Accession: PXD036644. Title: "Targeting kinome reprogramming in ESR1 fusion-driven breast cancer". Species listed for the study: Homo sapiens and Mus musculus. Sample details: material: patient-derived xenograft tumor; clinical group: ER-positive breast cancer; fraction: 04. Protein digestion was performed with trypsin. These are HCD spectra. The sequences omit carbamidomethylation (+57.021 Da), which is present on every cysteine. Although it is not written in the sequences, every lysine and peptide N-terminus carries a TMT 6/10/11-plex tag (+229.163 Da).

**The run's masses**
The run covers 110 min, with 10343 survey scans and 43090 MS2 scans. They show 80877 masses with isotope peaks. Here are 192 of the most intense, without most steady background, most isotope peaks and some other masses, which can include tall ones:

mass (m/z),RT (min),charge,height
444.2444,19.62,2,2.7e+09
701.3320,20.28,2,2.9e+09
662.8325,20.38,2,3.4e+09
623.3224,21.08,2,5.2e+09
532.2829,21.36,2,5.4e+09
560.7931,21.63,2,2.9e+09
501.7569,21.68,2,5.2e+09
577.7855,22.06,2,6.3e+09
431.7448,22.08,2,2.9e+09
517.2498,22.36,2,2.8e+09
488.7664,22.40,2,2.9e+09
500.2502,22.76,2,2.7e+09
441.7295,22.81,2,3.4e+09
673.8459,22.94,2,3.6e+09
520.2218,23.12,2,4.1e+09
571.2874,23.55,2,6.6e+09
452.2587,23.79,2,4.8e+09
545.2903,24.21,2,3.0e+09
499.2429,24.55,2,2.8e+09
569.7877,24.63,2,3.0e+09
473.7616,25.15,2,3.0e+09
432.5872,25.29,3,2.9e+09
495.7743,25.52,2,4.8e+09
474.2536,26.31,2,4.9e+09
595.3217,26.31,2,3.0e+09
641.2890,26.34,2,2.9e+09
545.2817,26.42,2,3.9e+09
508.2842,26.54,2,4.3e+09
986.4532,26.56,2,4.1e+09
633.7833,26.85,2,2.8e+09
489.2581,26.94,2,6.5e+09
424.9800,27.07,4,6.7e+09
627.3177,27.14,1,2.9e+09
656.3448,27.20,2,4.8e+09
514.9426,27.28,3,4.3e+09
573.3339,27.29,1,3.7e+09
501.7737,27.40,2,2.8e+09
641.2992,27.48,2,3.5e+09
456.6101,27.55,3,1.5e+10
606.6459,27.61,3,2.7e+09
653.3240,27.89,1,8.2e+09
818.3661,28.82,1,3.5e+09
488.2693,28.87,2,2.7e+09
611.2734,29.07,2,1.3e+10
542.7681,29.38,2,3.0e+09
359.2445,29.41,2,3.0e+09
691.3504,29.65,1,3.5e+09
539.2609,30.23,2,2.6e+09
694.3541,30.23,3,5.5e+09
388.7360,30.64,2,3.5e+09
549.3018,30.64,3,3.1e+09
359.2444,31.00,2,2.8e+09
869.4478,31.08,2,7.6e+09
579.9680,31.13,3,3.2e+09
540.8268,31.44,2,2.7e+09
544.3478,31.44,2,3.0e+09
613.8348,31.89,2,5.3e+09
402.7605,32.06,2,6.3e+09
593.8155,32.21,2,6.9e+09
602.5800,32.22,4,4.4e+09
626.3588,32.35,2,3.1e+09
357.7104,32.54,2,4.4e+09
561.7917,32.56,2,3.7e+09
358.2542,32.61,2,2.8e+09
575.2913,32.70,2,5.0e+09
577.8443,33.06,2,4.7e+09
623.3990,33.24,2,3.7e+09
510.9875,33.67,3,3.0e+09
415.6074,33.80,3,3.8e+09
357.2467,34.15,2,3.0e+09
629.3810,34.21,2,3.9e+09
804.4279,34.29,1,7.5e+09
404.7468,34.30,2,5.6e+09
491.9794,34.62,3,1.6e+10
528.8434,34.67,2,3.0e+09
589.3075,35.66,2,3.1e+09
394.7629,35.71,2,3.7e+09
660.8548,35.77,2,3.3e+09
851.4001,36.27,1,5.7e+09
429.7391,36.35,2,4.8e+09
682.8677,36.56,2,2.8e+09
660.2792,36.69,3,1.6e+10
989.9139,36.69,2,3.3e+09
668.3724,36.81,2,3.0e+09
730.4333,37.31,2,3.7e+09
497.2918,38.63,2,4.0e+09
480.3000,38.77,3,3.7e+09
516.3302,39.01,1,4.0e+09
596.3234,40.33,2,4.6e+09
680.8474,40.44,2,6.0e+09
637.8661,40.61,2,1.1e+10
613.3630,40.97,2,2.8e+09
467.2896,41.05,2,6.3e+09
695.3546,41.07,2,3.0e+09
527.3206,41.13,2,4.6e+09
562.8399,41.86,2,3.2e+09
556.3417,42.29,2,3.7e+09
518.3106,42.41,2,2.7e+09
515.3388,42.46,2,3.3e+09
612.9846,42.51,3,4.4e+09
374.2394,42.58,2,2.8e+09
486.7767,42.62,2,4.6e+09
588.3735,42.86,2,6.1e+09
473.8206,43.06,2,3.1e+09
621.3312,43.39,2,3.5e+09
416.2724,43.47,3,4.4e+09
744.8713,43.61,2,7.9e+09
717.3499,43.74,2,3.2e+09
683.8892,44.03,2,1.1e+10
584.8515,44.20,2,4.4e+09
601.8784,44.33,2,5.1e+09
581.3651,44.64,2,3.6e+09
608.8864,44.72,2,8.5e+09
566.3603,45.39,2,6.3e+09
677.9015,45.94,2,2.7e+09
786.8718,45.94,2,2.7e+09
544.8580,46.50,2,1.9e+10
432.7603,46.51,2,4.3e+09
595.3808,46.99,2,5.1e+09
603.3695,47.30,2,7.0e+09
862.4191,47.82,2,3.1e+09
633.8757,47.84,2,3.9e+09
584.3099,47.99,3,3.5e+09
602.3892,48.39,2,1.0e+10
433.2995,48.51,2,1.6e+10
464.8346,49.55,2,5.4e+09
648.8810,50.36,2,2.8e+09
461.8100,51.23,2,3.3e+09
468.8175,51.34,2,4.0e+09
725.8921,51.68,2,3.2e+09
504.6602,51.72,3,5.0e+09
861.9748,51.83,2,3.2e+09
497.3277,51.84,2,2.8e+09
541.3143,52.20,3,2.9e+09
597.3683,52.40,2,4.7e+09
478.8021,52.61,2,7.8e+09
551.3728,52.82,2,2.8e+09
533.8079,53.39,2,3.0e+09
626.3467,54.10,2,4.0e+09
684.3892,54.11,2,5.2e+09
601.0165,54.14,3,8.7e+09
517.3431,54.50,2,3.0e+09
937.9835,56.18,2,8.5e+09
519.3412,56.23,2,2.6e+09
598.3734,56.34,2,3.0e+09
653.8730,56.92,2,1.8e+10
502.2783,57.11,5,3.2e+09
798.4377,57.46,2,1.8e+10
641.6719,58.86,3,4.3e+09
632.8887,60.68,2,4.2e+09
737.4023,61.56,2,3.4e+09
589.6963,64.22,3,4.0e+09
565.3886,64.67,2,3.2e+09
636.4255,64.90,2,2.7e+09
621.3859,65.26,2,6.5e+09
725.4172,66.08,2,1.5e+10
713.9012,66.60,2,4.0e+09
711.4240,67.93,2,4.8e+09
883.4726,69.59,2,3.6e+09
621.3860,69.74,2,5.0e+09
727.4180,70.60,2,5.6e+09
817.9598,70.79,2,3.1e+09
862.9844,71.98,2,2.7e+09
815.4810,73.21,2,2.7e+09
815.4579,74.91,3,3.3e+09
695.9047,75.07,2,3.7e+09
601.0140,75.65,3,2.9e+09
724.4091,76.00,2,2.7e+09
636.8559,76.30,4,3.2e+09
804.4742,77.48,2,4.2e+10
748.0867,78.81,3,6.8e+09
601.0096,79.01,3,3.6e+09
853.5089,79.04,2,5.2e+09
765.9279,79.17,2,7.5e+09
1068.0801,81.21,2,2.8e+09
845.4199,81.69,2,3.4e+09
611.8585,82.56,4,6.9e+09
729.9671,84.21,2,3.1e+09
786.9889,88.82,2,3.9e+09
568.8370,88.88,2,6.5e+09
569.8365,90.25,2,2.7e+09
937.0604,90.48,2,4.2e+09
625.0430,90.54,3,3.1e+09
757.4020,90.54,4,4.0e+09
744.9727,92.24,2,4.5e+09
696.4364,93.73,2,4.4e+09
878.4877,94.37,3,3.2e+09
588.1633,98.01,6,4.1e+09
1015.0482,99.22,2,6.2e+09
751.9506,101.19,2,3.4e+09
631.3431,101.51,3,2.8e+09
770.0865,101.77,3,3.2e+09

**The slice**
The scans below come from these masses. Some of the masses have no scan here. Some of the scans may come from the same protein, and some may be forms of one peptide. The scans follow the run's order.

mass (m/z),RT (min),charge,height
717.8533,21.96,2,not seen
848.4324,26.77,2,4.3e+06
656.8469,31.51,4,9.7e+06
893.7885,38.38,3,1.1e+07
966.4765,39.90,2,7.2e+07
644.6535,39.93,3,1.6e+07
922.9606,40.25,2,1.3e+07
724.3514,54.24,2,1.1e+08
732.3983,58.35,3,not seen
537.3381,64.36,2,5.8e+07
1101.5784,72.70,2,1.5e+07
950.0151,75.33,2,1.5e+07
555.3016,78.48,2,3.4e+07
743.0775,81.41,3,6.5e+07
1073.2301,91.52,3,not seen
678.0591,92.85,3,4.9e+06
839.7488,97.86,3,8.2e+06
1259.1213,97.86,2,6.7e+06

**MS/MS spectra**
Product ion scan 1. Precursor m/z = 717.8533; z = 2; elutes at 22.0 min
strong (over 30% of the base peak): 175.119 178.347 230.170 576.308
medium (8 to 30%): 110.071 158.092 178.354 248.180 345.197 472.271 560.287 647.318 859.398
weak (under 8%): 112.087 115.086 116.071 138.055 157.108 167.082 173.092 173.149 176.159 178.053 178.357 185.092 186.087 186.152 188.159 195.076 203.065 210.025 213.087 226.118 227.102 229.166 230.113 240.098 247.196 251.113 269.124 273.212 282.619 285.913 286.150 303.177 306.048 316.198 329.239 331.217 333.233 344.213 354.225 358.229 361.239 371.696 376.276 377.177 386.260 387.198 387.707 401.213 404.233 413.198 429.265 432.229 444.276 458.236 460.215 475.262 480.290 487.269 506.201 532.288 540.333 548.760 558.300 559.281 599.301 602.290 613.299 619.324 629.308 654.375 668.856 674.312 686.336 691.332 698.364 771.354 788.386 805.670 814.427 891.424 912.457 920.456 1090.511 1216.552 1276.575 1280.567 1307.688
Candidate sequences:
* DSQSPN[+0.9840]TATQR	0.99
Assigned peaks:
  112.087 R-NH3 immonium
  157.108 y1-H2O
  158.092 y1-NH3
  175.119 y1
  230.170 cleaved tag
  286.150 y2-NH3
  303.177 y2
  345.197 b1
  387.198 y3-NH3
  404.233 a2
  432.229 b2
  458.236 y4-NH3
  475.262 y4
  532.288 a3
  558.300 y5-H2O
  559.281 y5-NH3
  560.287 b3
  576.308 y5
  619.324 a4
  629.308 b4-H2O
  647.318 b4
  674.312 y6-NH3
  691.332 y6
  788.386 y7
  859.398 b6
  1090.511 y10

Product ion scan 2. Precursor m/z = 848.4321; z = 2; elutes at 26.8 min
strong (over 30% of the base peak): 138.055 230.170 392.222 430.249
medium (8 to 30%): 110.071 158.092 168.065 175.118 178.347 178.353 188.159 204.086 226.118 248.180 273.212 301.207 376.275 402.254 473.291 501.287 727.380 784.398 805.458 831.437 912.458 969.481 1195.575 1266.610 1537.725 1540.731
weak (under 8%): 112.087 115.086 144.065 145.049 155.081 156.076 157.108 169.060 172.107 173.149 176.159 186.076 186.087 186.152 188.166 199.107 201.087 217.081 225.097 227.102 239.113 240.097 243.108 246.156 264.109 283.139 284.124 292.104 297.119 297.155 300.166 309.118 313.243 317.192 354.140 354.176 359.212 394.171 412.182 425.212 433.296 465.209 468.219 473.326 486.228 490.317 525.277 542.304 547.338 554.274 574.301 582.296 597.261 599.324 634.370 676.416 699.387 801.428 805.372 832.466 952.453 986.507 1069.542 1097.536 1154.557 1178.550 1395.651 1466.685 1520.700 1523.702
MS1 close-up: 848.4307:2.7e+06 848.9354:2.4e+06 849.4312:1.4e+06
Candidate sequences:
* AEAPEGQGQGPQAAR	0.99
Assigned peaks:
  112.087 R-NH3 immonium
  157.108 y1-H2O
  158.092 y1-NH3
  175.118 y1
  230.170 cleaved tag
  243.108 internal GQG
  246.156 y2
  273.212 a1
  283.139 internal QGP
  284.124 internal PEG
  297.155 internal PQA
  300.166 y3-NH3
  301.207 b1
  317.192 y3
  354.176 internal GPQA
  402.254 a2
  412.182 internal PEGQ
  430.249 b2
  473.291 a3
  501.287 b3
  525.277 y5-NH3
  542.304 y5
  582.296 y6-NH3
  597.261 internal PEGQGQ
  599.324 y6
  699.387 a5
  727.380 b5
  784.398 b6
  912.458 b7
  952.453 b8-NH3
  969.481 b8
  1069.542 a9
  1097.536 b9
  1154.557 b10
  1178.550 y12-NH3
  1195.575 y12
  1266.610 y13
  1395.651 y14

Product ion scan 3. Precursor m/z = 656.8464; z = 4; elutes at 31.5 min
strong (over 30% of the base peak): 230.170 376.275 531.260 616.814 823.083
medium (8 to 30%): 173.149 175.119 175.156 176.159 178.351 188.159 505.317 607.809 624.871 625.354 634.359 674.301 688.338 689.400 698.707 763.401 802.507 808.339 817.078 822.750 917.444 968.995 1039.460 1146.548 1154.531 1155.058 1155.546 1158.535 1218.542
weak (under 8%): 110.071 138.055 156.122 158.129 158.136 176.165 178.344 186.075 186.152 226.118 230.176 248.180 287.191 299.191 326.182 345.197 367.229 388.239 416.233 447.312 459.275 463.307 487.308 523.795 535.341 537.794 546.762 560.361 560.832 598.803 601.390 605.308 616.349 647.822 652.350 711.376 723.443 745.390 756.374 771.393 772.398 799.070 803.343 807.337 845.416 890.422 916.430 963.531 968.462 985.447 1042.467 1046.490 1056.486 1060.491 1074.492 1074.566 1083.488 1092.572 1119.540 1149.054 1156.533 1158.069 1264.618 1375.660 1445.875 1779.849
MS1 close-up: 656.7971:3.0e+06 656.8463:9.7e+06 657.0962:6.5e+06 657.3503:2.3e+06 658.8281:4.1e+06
Candidate sequences:
* GEDGKEEGDEKEEEK	0.99
Assigned peaks:
  230.170 cleaved tag
  287.191 b1
  376.275 y1
  388.239 a2
  416.233 b2
  487.308 y2-H2O
  505.317 y2
  531.260 b3
  537.794 b6++
  560.832 y5++
  616.349 y3-H2O
  625.354 y6++
  634.359 y3
  688.338 b9++
  698.707 y12+++
  711.376 y8++
  745.390 y4-H2O
  763.401 y4
  1375.660 b9

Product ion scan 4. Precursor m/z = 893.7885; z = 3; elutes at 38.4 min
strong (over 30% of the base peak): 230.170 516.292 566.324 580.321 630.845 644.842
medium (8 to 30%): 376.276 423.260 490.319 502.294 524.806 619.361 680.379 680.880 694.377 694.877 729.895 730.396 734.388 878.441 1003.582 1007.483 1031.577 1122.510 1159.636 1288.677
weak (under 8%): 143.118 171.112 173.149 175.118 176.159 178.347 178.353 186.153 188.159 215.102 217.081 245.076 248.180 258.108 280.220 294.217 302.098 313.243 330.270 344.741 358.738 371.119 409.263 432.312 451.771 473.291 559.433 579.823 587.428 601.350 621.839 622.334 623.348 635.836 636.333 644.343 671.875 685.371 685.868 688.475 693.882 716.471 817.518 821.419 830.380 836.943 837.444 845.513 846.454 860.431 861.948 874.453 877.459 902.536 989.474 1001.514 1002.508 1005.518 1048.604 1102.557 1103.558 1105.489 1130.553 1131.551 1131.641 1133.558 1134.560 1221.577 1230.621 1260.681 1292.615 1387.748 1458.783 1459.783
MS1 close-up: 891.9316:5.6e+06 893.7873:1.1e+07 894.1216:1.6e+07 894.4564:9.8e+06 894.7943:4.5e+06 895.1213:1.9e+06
Candidate sequences:
* KEEGEQEVAVDEGSDENK	0.99
Assigned peaks:
  143.118 internal VA-CO
  171.112 internal VA
  215.102 internal VD
  217.081 internal DE-CO
  230.170 cleaved tag
  245.076 internal DE
  258.108 internal EQ
  294.217 b1++
  302.098 internal DEG
  358.738 b2++
  376.276 y1
  423.260 b3++
  451.771 b4++
  473.291 y2-NH3
  490.319 y2
  516.292 b5++
  559.433 a1
  580.321 b6++
  587.428 b1
  601.350 y3-H2O
  619.361 y3
  635.836 b7-H2O++
  636.333 b7-NH3++
  644.842 b7++
  685.371 b8-H2O++
  685.868 b8-NH3++
  688.475 a2
  694.377 b8++
  694.877 b8++ 13C
  716.471 b2
  729.895 b9++
  730.396 b9++ 13C
  734.388 y4
  817.518 a3
  821.419 y5
  836.943 b11++
  837.444 b11++ 13C
  845.513 b3
  860.431 y6-H2O
  878.441 y6
  902.536 b4
  989.474 y7-H2O
  1003.582 a5
  1007.483 y7
  1031.577 b5
  1105.489 y8-NH3
  1122.510 y8
  1131.641 a6
  1159.636 b6
  1221.577 y9
  1260.681 a7
  1288.677 b7
  1292.615 y10
  1387.748 b8
  1458.783 b9
  1459.783 b9 13C

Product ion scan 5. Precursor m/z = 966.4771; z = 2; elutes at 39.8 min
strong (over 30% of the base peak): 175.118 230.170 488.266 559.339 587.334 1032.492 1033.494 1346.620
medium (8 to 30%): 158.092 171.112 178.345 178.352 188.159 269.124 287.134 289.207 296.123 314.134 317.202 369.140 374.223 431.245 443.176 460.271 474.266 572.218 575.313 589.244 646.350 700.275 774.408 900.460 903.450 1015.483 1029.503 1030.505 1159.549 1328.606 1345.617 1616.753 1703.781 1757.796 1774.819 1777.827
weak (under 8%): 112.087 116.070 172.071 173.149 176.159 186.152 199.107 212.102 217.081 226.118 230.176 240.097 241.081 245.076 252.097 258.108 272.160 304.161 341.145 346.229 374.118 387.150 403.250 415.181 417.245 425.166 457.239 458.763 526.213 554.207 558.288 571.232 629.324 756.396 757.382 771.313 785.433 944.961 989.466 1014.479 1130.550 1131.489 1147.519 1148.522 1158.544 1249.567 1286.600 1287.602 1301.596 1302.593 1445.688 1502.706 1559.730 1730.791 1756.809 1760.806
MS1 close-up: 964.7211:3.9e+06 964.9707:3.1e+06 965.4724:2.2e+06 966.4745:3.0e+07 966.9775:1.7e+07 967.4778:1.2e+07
Candidate sequences:
* SGGGVPTDEEQATGLER	0.99
Assigned peaks:
  112.087 R-NH3 immonium
  158.092 y1-NH3
  171.112 internal GL
  172.071 internal GGG
  175.118 y1
  199.107 internal PT
  217.081 internal TD
  230.170 cleaved tag
  240.097 internal EQ-H2O
  245.076 internal DE
  258.108 internal EQ
  272.160 internal TGL
  287.134 y2-NH3
  289.207 a1
  296.123 internal PTD-H2O
  304.161 y2
  314.134 internal PTD
  317.202 b1
  346.229 a2
  369.140 internal EEQ-H2O
  374.118 internal DEE
  374.223 b2
  387.150 internal EEQ
  403.250 a3
  417.245 y3
  431.245 b3
  443.176 internal PTDE
  457.239 y4-NH3
  460.271 a4
  474.266 y4
  488.266 b4
  558.288 y5-NH3
  559.339 a5
  572.218 internal PTDEE
  575.313 y5
  587.334 b5
  629.324 y6-NH3
  646.350 y6
  700.275 internal PTDEEQ
  756.396 y7-H2O
  757.382 y7-NH3
  774.408 y7
  785.433 b7
  900.460 b8
  903.450 y8
  1014.479 y9-H2O
  1015.483 y9-H2O 13C
  1029.503 b9
  1030.505 b9 13C
  1032.492 y9
  1033.494 y9 13C
  1130.550 a10
  1147.519 y10
  1158.544 b10
  1286.600 b11
  1287.602 b11 13C
  1345.617 y12

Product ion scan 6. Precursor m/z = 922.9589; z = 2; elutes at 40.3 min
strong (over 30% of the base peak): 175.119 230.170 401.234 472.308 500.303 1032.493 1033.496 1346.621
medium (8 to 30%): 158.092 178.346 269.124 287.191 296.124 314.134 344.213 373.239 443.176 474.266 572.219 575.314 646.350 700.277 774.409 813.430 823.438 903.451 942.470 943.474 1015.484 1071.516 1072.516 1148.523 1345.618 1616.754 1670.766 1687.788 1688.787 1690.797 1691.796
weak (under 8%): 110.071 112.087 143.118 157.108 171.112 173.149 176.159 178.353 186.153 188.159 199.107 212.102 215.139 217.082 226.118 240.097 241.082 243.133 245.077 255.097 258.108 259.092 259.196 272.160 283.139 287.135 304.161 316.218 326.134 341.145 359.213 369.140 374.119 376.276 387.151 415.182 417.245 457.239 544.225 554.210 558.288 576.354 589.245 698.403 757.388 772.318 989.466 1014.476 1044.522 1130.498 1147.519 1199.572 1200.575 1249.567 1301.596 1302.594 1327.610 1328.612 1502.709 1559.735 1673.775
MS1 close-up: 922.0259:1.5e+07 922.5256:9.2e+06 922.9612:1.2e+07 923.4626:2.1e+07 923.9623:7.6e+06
Relative to scan 5, the neutral mass is about 87.04 Da lighter. Recurring here: scan 5's y4, y5, y6, y7, y8, y9, y10 and y12. Shifted by that mass: scan 5's b2 to 287.191 (b1 here), b3 to 344.213 (b2 here), b4 to 401.234 (b3 here), b5 to 500.303 (b4 here), b7 to 698.403 (b6 here).
Candidate sequences:
* GGGVPTDEEQATGLER	0.99
Assigned peaks:
  112.087 R-NH3 immonium
  143.118 internal GL-CO
  157.108 y1-H2O
  158.092 y1-NH3
  171.112 internal GL
  175.119 y1
  199.107 internal PT
  215.139 internal LE-CO
  217.082 internal TD
  230.170 cleaved tag
  240.097 internal EQ-H2O
  241.082 internal EE-H2O
  243.133 internal LE
  245.077 internal DE
  258.108 internal EQ
  259.092 internal EE
  259.196 a1
  272.160 internal TGL
  287.135 y2-NH3
  287.191 b1
  296.124 internal PTD-H2O
  304.161 y2
  314.134 internal PTD
  316.218 a2
  344.213 b2
  369.140 internal EEQ-H2O
  373.239 a3
  374.119 internal DEE
  387.151 internal EEQ
  401.234 b3
  417.245 y3
  443.176 internal PTDE
  457.239 y4-NH3
  472.308 a4
  474.266 y4
  500.303 b4
  558.288 y5-NH3
  572.219 internal PTDEE
  575.314 y5
  646.350 y6
  698.403 b6
  700.277 internal PTDEEQ
  757.388 y7-NH3
  774.409 y7
  813.430 b7
  903.451 y8
  942.470 b8
  943.474 b8 13C
  1014.476 y9-H2O
  1032.493 y9
  1071.516 b9
  1072.516 b9 13C
  1130.498 y10-NH3
  1147.519 y10
  1148.523 y10 13C
  1199.572 b10
  1200.575 b10 13C
  1327.610 y12-H2O
  1345.618 y12

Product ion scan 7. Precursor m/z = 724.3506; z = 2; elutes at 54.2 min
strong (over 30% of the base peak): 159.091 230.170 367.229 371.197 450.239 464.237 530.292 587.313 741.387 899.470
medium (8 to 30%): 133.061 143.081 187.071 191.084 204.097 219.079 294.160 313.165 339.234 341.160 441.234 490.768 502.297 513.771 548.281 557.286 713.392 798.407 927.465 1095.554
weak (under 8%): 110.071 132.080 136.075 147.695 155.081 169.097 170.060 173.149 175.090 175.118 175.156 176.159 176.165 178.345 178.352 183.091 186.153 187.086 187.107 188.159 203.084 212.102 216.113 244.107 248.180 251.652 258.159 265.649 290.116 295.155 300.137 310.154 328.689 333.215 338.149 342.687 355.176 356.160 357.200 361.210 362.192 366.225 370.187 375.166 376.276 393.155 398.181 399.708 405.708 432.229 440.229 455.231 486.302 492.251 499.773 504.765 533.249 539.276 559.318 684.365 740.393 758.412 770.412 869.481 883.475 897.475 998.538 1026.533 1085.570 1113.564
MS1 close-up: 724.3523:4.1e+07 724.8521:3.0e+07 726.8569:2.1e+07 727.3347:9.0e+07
Candidate sequences:
* HYGPGWVSMAN	0.99
Assigned peaks:
  110.071 H immonium
  133.061 y1
  136.075 Y immonium
  155.081 internal GP
  159.091 W immonium
  169.097 internal VS-H2O
  175.090 internal MA-CO
  187.071 y2-NH3
  187.107 internal VS
  191.084 internal SM-CO
  203.084 internal MA
  204.097 y2
  212.102 internal GPG
  216.113 internal GW-CO
  219.079 internal SM
  230.170 cleaved tag
  244.107 internal GW
  290.116 internal SMA
  339.234 a1
  341.160 internal PGW
  362.192 b5-H2O++
  367.229 b1
  371.197 b5++
  375.166 internal YGPG
  398.181 internal GPGW
  440.229 internal PGWV
  455.231 b6-H2O++
  464.237 b6++
  502.297 a2
  504.765 b7-H2O++
  513.771 b7++
  530.292 b2
  548.281 b8-H2O++
  557.286 b8++
  559.318 a3
  587.313 b3
  684.365 b4
  713.392 a5
  741.387 b5
  899.470 a6
  927.465 b6
  998.538 a7
  1026.533 b7
  1085.570 a8
  1095.554 b8-H2O
  1113.564 b8

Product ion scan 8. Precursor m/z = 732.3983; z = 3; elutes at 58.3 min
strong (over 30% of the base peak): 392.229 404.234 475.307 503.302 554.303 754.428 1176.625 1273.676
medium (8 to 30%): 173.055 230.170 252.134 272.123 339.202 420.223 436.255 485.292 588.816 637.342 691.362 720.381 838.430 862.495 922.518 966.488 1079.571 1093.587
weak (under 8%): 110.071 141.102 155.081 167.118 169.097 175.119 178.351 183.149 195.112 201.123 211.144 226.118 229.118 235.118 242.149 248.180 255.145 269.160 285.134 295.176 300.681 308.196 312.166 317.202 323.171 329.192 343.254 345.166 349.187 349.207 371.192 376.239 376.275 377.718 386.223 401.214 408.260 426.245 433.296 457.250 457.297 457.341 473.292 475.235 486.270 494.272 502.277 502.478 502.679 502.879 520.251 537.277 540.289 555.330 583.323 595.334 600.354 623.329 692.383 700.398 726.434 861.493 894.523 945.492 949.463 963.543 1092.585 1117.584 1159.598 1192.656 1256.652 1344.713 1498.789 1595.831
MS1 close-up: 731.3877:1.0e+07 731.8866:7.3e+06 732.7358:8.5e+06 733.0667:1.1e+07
Candidate sequences:
* SSVPPGPAPPLQFHPQGPR	0.99
Assigned peaks:
  110.071 H immonium
  141.102 internal PA-CO
  155.081 internal PG
  167.118 internal PP-CO
  169.097 internal PA
  175.119 y1
  183.149 internal PL-CO
  195.112 internal PP
  211.144 internal PL
  226.118 internal PQ
  230.170 cleaved tag
  235.118 internal HP
  242.149 internal LQ
  252.134 internal PPG
  255.145 y2-NH3
  285.134 internal FH
  308.196 internal PPL
  312.166 y3-NH3
  317.202 b1
  323.171 internal PGPA
  329.192 y3
  339.202 internal PLQ
  349.187 internal PPGP
  376.239 a2
  386.223 b2-H2O
  404.234 b2
  420.223 internal PPGPA
  436.255 internal PPLQ
  457.250 y4
  475.235 y8-NH3++
  475.307 a3
  485.292 b3-H2O
  486.270 internal PLQF
  503.302 b3
  537.277 y5-NH3
  540.289 y9++
  554.303 y5
  583.323 internal PPLQF
  588.816 y10++
  600.354 b4
  623.329 internal PLQFH
  637.342 y11++
  691.362 y6
  720.381 internal PPLQFH
  726.434 a6
  754.428 b6
  838.430 y7
  894.523 a8
  922.518 b8
  949.463 y8-NH3
  966.488 y8
  1079.571 y9
  1159.598 y10-NH3
  1176.625 y10
  1256.652 y11-NH3
  1273.676 y11
  1344.713 y12
  1498.789 y14
  1595.831 y15

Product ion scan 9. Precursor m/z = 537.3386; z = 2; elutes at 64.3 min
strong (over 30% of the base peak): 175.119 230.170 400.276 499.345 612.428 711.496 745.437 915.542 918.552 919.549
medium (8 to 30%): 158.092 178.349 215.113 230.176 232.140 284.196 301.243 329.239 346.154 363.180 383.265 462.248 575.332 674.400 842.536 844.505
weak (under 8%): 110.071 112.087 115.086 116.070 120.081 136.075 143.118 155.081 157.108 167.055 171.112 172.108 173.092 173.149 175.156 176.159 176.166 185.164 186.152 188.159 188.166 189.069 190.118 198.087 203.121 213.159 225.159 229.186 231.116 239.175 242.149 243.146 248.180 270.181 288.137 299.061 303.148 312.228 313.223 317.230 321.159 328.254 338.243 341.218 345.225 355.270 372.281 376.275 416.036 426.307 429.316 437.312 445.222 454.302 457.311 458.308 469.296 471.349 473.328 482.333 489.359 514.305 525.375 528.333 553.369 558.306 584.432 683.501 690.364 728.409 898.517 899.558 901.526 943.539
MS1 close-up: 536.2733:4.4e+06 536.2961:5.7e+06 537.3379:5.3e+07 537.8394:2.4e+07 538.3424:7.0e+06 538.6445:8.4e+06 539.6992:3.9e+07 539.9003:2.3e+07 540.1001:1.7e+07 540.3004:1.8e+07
Candidate sequences:
* VAVLVMGR	0.99
Assigned peaks:
  112.087 R-NH3 immonium
  143.118 internal AV-CO
  157.108 y1-H2O
  158.092 y1-NH3
  171.112 internal AV
  175.119 y1
  185.164 internal VL-CO
  189.069 internal MG
  203.121 internal VM-CO
  213.159 internal VL
  215.113 y2-NH3
  230.170 cleaved tag
  231.116 internal VM
  232.140 y2
  284.196 internal AVL
  288.137 internal VMG
  301.243 a1
  312.228 internal VLV
  329.239 b1
  346.154 y3-NH3
  363.180 y3
  372.281 a2
  383.265 internal AVLV
  400.276 b2
  445.222 y4-NH3
  462.248 y4
  471.349 a3
  499.345 b3
  528.333 precursor-H2O++
  558.306 y5-NH3
  575.332 y5
  584.432 a4
  612.428 b4
  674.400 y6
  683.501 a5
  711.496 b5
  728.409 y7-NH3
  745.437 y7
  842.536 b6
  899.558 b7

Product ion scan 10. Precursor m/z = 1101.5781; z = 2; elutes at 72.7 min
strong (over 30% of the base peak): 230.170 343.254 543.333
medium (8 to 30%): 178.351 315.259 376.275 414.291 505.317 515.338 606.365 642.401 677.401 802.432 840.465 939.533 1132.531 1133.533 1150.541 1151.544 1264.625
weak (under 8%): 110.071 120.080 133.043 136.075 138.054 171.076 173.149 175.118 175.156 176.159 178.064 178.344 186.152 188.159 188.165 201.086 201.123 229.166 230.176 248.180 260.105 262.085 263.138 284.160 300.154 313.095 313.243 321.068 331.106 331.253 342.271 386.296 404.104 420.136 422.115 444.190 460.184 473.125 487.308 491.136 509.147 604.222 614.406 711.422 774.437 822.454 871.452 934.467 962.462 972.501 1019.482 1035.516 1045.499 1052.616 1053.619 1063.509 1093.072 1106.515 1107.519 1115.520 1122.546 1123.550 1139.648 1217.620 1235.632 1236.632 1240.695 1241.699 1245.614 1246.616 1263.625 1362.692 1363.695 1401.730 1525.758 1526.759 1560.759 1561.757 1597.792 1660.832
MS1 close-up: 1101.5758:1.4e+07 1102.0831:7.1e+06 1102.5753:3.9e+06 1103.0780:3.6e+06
Candidate sequences:
* IAEVCCTSIVYATEK	0.50
* LAEVCCTSIVYATEK	0.50
Assigned peaks under the best match:
  133.043 C(cam) immonium
  136.075 Y immonium
  201.086 internal AE
  201.123 internal SI
  230.170 cleaved tag
  260.105 internal VC
  262.085 internal CT
  263.138 internal VY
  300.154 internal AEV
  315.259 a1
  321.068 internal CC
  343.254 b1
  376.275 y1
  386.296 a2
  404.104 internal CCT-H2O
  414.291 b2
  420.136 internal VCC
  422.115 internal CCT
  460.184 internal AEVC
  487.308 y2-H2O
  505.317 y2
  509.147 internal CCTS
  515.338 a3
  543.333 b3
  606.365 y3
  614.406 a4
  642.401 b4
  677.401 y4
  774.437 a5
  802.432 b5
  822.454 y5-H2O
  840.465 y5
  934.467 a6
  939.533 y6
  962.462 b6
  1035.516 a7
  1045.499 b7-H2O
  1052.616 y7
  1053.619 y7 13C
  1063.509 b7
  1093.072 precursor-NH3++
  1122.546 a8
  1132.531 b8-H2O
  1133.533 b8-H2O 13C
  1139.648 y8
  1150.541 b8
  1151.544 b8 13C
  1235.632 a9
  1236.632 a9 13C
  1240.695 y9
  1245.614 b9-H2O
  1246.616 b9-H2O 13C
  1263.625 b9
  1362.692 b10
  1525.758 b11
  1560.759 y11
  1561.757 y11 13C

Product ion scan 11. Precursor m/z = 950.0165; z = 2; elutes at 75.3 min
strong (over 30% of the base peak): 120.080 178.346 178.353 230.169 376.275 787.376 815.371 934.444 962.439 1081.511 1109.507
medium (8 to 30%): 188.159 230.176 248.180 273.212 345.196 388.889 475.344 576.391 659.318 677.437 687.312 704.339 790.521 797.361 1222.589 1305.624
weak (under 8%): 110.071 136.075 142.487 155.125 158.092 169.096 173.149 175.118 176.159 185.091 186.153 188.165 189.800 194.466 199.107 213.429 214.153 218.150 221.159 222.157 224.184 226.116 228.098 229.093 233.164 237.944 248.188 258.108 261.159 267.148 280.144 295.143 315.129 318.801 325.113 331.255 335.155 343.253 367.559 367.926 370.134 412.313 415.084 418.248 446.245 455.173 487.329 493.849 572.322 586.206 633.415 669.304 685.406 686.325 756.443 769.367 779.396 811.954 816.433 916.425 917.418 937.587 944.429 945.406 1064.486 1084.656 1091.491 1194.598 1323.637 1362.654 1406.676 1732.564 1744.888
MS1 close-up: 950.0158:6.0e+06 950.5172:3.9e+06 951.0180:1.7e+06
Candidate sequences:
* DTN[-17.0265]GSQFFITTVK	0.40
* DTNGSQ[-17.0265]FFITTVK	0.30
Assigned peaks under the best match:
  120.080 F immonium
  230.169 cleaved tag
  233.164 internal FI-CO
  261.159 internal FI
  267.148 internal FF-CO
  295.143 internal FF
  345.196 b1
  370.134 internal N[-17.0265]GSQ
  376.275 y1
  418.248 a2
  446.245 b2
  475.344 y2
  576.391 y3
  659.318 a5
  669.304 b5-H2O
  677.437 y4
  687.312 b5
  787.376 a6
  790.521 y5
  797.361 b6-H2O
  815.371 b6
  934.444 a7
  937.587 y6
  944.429 b7-H2O
  945.406 b7-NH3
  962.439 b7
  1081.511 a8
  1084.656 y7
  1091.491 b8-H2O
  1109.507 b8
  1194.598 a9
  1222.589 b9
  1305.624 b10-H2O
  1323.637 b10
  1406.676 b11-H2O

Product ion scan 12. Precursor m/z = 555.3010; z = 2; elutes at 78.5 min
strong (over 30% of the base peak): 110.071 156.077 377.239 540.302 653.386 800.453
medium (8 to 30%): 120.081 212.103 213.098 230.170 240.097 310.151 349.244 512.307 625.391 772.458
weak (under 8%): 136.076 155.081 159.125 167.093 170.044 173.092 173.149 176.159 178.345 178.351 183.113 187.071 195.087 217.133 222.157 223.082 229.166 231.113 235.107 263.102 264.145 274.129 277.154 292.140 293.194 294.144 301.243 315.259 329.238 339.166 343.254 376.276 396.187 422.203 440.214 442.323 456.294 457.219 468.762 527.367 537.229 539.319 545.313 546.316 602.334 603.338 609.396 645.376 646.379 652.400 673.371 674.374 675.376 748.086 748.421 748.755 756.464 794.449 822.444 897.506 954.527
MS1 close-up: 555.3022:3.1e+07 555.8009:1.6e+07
Candidate sequences:
* FYLFPGH	0.99
Assigned peaks:
  110.071 H immonium
  120.081 F immonium
  136.076 Y immonium
  155.081 internal PG
  156.077 y1
  195.087 y2-H2O
  213.098 y2
  230.170 cleaved tag
  277.154 internal YL
  292.140 y3-H2O
  310.151 y3
  349.244 a1
  377.239 b1
  457.219 y4
  512.307 a2
  540.302 b2
  625.391 a3
  653.386 b3
  772.458 a4
  800.453 b4
  897.506 b5
  954.527 b6

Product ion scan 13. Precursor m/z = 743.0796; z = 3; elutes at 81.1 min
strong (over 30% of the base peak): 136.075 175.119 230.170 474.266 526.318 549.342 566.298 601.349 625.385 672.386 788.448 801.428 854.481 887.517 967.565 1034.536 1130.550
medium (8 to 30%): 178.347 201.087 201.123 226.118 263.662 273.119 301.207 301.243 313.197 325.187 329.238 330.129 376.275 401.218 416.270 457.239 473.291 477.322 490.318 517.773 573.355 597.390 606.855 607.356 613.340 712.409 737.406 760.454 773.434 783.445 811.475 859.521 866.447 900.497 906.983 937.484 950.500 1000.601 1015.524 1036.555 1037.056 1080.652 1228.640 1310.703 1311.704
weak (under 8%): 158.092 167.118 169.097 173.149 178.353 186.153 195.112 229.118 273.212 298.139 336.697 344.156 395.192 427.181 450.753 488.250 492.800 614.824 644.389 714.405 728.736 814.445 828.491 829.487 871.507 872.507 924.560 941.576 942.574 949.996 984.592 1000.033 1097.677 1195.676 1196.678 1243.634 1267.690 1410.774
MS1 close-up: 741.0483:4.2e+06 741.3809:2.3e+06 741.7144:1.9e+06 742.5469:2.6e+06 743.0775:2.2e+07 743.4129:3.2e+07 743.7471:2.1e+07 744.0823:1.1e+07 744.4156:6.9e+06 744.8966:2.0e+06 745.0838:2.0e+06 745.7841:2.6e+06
Candidate sequences:
* VSGQAEVDDILAAVRPTTR	0.99
Assigned peaks:
  158.092 y1-NH3
  175.119 y1
  230.170 cleaved tag
  273.119 internal SGQ
  301.243 a1
  329.238 b1
  330.129 internal VDD
  344.156 internal SGQA
  416.270 b2
  457.239 y4-NH3
  473.291 b3
  474.266 y4
  492.800 y9++
  549.342 y10++
  573.355 a4
  601.349 b4
  606.855 y11++
  607.356 y11++ 13C
  613.340 y5-NH3
  644.389 a5
  672.386 b5
  712.409 y6-NH3
  737.406 precursor-NH3+++
  773.434 a6
  783.445 y7-NH3
  801.428 b6
  854.481 y8-NH3
  871.507 y8
  872.507 a7
  900.497 b7
  949.996 y18++
  967.565 y9-NH3
  984.592 y9
  1015.524 b8
  1080.652 y10-NH3
  1097.677 y10
  1130.550 b9
  1195.676 y11-NH3
  1196.678 y11-NH3 13C
  1243.634 b10
  1310.703 y12-NH3
  1311.704 y12-NH3 13C

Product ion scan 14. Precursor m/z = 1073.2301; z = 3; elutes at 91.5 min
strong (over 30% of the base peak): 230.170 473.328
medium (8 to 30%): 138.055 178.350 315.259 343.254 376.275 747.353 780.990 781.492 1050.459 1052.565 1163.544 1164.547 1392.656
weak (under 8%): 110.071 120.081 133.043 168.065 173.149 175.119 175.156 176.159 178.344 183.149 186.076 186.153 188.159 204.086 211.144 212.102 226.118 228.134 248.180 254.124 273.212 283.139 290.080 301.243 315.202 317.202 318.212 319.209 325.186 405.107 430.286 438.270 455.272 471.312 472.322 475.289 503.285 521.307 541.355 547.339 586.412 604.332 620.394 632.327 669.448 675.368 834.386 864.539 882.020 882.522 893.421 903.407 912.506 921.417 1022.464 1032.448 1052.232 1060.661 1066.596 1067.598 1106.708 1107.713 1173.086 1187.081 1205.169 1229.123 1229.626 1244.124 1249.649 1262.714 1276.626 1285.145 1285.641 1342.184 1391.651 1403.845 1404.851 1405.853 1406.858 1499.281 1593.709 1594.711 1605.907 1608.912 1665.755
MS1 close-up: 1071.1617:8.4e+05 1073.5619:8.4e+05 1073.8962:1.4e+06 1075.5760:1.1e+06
Candidate sequences:
* ICEDSSELLDSDALNRPLNIM[+15.9949]IPK	0.99
Assigned peaks:
  133.043 C(cam) immonium
  230.170 cleaved tag
  315.259 a1
  325.186 internal PLN
  343.254 b1
  376.275 y1
  405.107 internal CED
  438.270 internal PLNI
  455.272 internal ALNR
  473.328 y2
  475.289 a2
  503.285 b2
  586.412 y3
  604.332 a3
  632.327 b3
  669.448 y4-CH4SO
  747.353 b4
  834.386 b5
  893.421 a6
  903.407 b6-H2O
  921.417 b6
  1022.464 a7
  1032.448 b7-H2O
  1050.459 b7
  1106.708 y8-CH4SO
  1107.713 y8-CH4SO 13C
  1163.544 b8
  1164.547 b8 13C
  1276.626 b9
  1391.651 b10
  1392.656 b10 13C
  1593.709 b12
  1594.711 b12 13C

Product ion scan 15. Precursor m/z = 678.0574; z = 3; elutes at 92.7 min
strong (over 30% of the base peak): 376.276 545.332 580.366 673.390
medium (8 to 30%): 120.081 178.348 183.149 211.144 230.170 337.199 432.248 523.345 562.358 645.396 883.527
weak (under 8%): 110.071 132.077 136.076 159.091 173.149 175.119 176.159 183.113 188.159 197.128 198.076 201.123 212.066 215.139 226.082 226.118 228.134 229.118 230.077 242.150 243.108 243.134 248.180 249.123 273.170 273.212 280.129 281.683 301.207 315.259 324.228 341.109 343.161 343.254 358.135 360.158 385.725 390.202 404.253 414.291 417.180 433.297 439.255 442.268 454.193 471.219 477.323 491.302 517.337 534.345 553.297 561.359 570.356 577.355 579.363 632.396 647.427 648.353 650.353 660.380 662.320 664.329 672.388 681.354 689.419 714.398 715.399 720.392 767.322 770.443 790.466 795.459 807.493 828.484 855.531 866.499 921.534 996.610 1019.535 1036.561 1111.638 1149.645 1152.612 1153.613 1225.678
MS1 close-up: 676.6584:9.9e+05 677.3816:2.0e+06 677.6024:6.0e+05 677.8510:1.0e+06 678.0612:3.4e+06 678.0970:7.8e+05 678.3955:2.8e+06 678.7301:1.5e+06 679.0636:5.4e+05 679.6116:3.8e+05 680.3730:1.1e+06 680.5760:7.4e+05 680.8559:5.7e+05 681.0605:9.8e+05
Candidate sequences:
* AMLQPLLDNQVGFK	0.99
Assigned peaks:
  120.081 F immonium
  183.149 internal PL-CO
  201.123 internal LD-CO
  211.144 internal PL
  226.118 internal QP
  228.134 internal QV
  229.118 internal LD
  230.077 internal DN
  230.170 cleaved tag
  242.150 internal LQ
  243.108 internal NQ
  273.212 a1
  301.207 b1
  324.228 internal PLL
  343.161 internal LDN
  358.135 internal DNQ
  376.276 y1
  404.253 y5++
  432.248 b2
  439.255 internal PLLD
  471.219 internal LDNQ
  517.337 a3
  523.345 y2
  545.332 b3
  553.297 internal PLLDN
  562.358 y3-H2O
  580.366 y3
  645.396 a4
  672.388 precursor-NH3+++
  673.390 b4
  681.354 internal PLLDNQ
  770.443 b5
  790.466 y5-NH3
  807.493 y5
  855.531 a6
  883.527 b6
  921.534 y6
  996.610 b7
  1019.535 y7-NH3
  1036.561 y7
  1111.638 b8
  1149.645 y8
  1225.678 b9

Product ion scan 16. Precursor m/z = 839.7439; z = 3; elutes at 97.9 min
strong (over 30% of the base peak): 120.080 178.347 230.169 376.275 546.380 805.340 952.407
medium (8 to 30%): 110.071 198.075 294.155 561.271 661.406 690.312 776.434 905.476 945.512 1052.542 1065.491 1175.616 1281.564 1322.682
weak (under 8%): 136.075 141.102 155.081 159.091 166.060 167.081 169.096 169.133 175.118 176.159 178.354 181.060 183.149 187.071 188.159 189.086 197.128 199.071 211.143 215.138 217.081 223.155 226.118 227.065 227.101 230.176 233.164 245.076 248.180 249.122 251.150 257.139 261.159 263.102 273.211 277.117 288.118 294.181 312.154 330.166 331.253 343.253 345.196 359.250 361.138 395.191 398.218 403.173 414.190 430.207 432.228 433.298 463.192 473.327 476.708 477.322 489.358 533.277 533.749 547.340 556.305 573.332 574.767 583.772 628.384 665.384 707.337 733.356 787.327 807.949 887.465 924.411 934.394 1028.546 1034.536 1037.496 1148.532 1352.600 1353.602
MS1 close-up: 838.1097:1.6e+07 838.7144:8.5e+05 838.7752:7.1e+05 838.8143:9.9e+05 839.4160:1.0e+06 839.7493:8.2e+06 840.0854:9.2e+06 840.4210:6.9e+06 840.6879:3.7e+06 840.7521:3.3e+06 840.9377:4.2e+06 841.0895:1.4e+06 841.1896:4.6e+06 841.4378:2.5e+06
Candidate sequences:
* DSEEDFLTDAIFEDDGIK	0.99
Assigned peaks:
  120.080 F immonium
  187.071 internal DA
  189.086 internal SE-CO
  197.128 internal LT-H2O
  199.071 internal SE-H2O
  215.138 internal LT
  217.081 internal SE
  227.065 internal ED-H2O
  230.169 cleaved tag
  233.164 internal FL-CO
  245.076 internal ED
  249.122 internal FE-CO
  261.159 internal FL
  263.102 internal DF
  277.117 internal FE
  288.118 internal TDA
  312.154 internal LTD-H2O
  330.166 internal LTD
  345.196 b1
  359.250 y1-NH3
  376.275 y1
  432.228 b2
  489.358 y2
  533.277 a3
  546.380 y3
  561.271 b3
  661.406 y4
  690.312 b4
  776.434 y5
  787.327 b5-H2O
  805.340 b5
  887.465 y6-H2O
  905.476 y6
  924.411 a6
  934.394 b6-H2O
  952.407 b6
  1034.536 y7-H2O
  1037.496 a7
  1052.542 y7
  1065.491 b7
  1148.532 b8-H2O
  1281.564 b9
  1352.600 b10
  1353.602 b10 13C

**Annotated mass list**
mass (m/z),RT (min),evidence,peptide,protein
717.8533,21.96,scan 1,DSQSPN[+0.9840]TATQR,TNPO2
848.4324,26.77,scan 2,AEAPEGQGQGPQAAR,a variant or close relative of Ppp1r12c
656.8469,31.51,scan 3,GEDGKEEGDEKEEEK,Hmgn5
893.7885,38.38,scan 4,KEEGEQEVAVDEGSDENK,Hmgn5
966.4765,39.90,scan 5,SGGGVPTDEEQATGLER,COX5B
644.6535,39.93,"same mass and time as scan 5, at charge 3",SGGGVPTDEEQATGLER,COX5B
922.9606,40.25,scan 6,GGGVPTDEEQATGLER,COX5B
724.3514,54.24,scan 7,HYGPGWVSMAN,PPIB
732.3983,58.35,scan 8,SSVPPGPAPPLQFHPQGPR,Aoc3
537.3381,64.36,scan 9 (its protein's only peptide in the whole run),VAVLVMGR,H6PD (rests on one peptide)
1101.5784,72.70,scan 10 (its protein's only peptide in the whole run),IAEVCCTSIVYATEK (I or L uncertain),KCTD13 (or a close relative) (rests on one peptide)
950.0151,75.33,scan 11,DTN[-17.0265]GSQFFITTVK (only a guess),"PPIB, if the peptide is right"
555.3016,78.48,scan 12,FYLFPGH,Casp1
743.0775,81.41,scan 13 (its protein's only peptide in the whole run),VSGQAEVDDILAAVRPTTR,SCLY (rests on one peptide)
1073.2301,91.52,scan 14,ICEDSSELLDSDALNRPLNIM[+15.9949]IPK,TNPO2
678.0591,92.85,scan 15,AMLQPLLDNQVGFK,PSMB1
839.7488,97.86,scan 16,DSEEDFLTDAIFEDDGIK,Casp1
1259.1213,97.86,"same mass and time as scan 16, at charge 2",DSEEDFLTDAIFEDDGIK,Casp1

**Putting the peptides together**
- Scans 1 and 14: 2 peptides of Transportin-2 (TNPO2, O14787, Homo sapiens). These scans cover residues 19-29 and 153-176 of its 897 residues.
- Scans 3 and 4: 2 peptides of High mobility group nucleosome-binding domain-containing protein 5 (Hmgn5, Q9JL35, Mus musculus). These scans cover residues 185-199 and 363-380 of its 406 residues.
- Scans 5 and 6: 2 peptides of Cytochrome c oxidase subunit 5B, mitochondrial (COX5B, P10606, Homo sapiens). These scans cover residues 33-49 of its 129 residues.
- Scans 12 and 16: 2 peptides of Caspase-1 (Casp1, P29452, Mus musculus). These scans cover residues 300-317 and 396-402 of its 402 residues.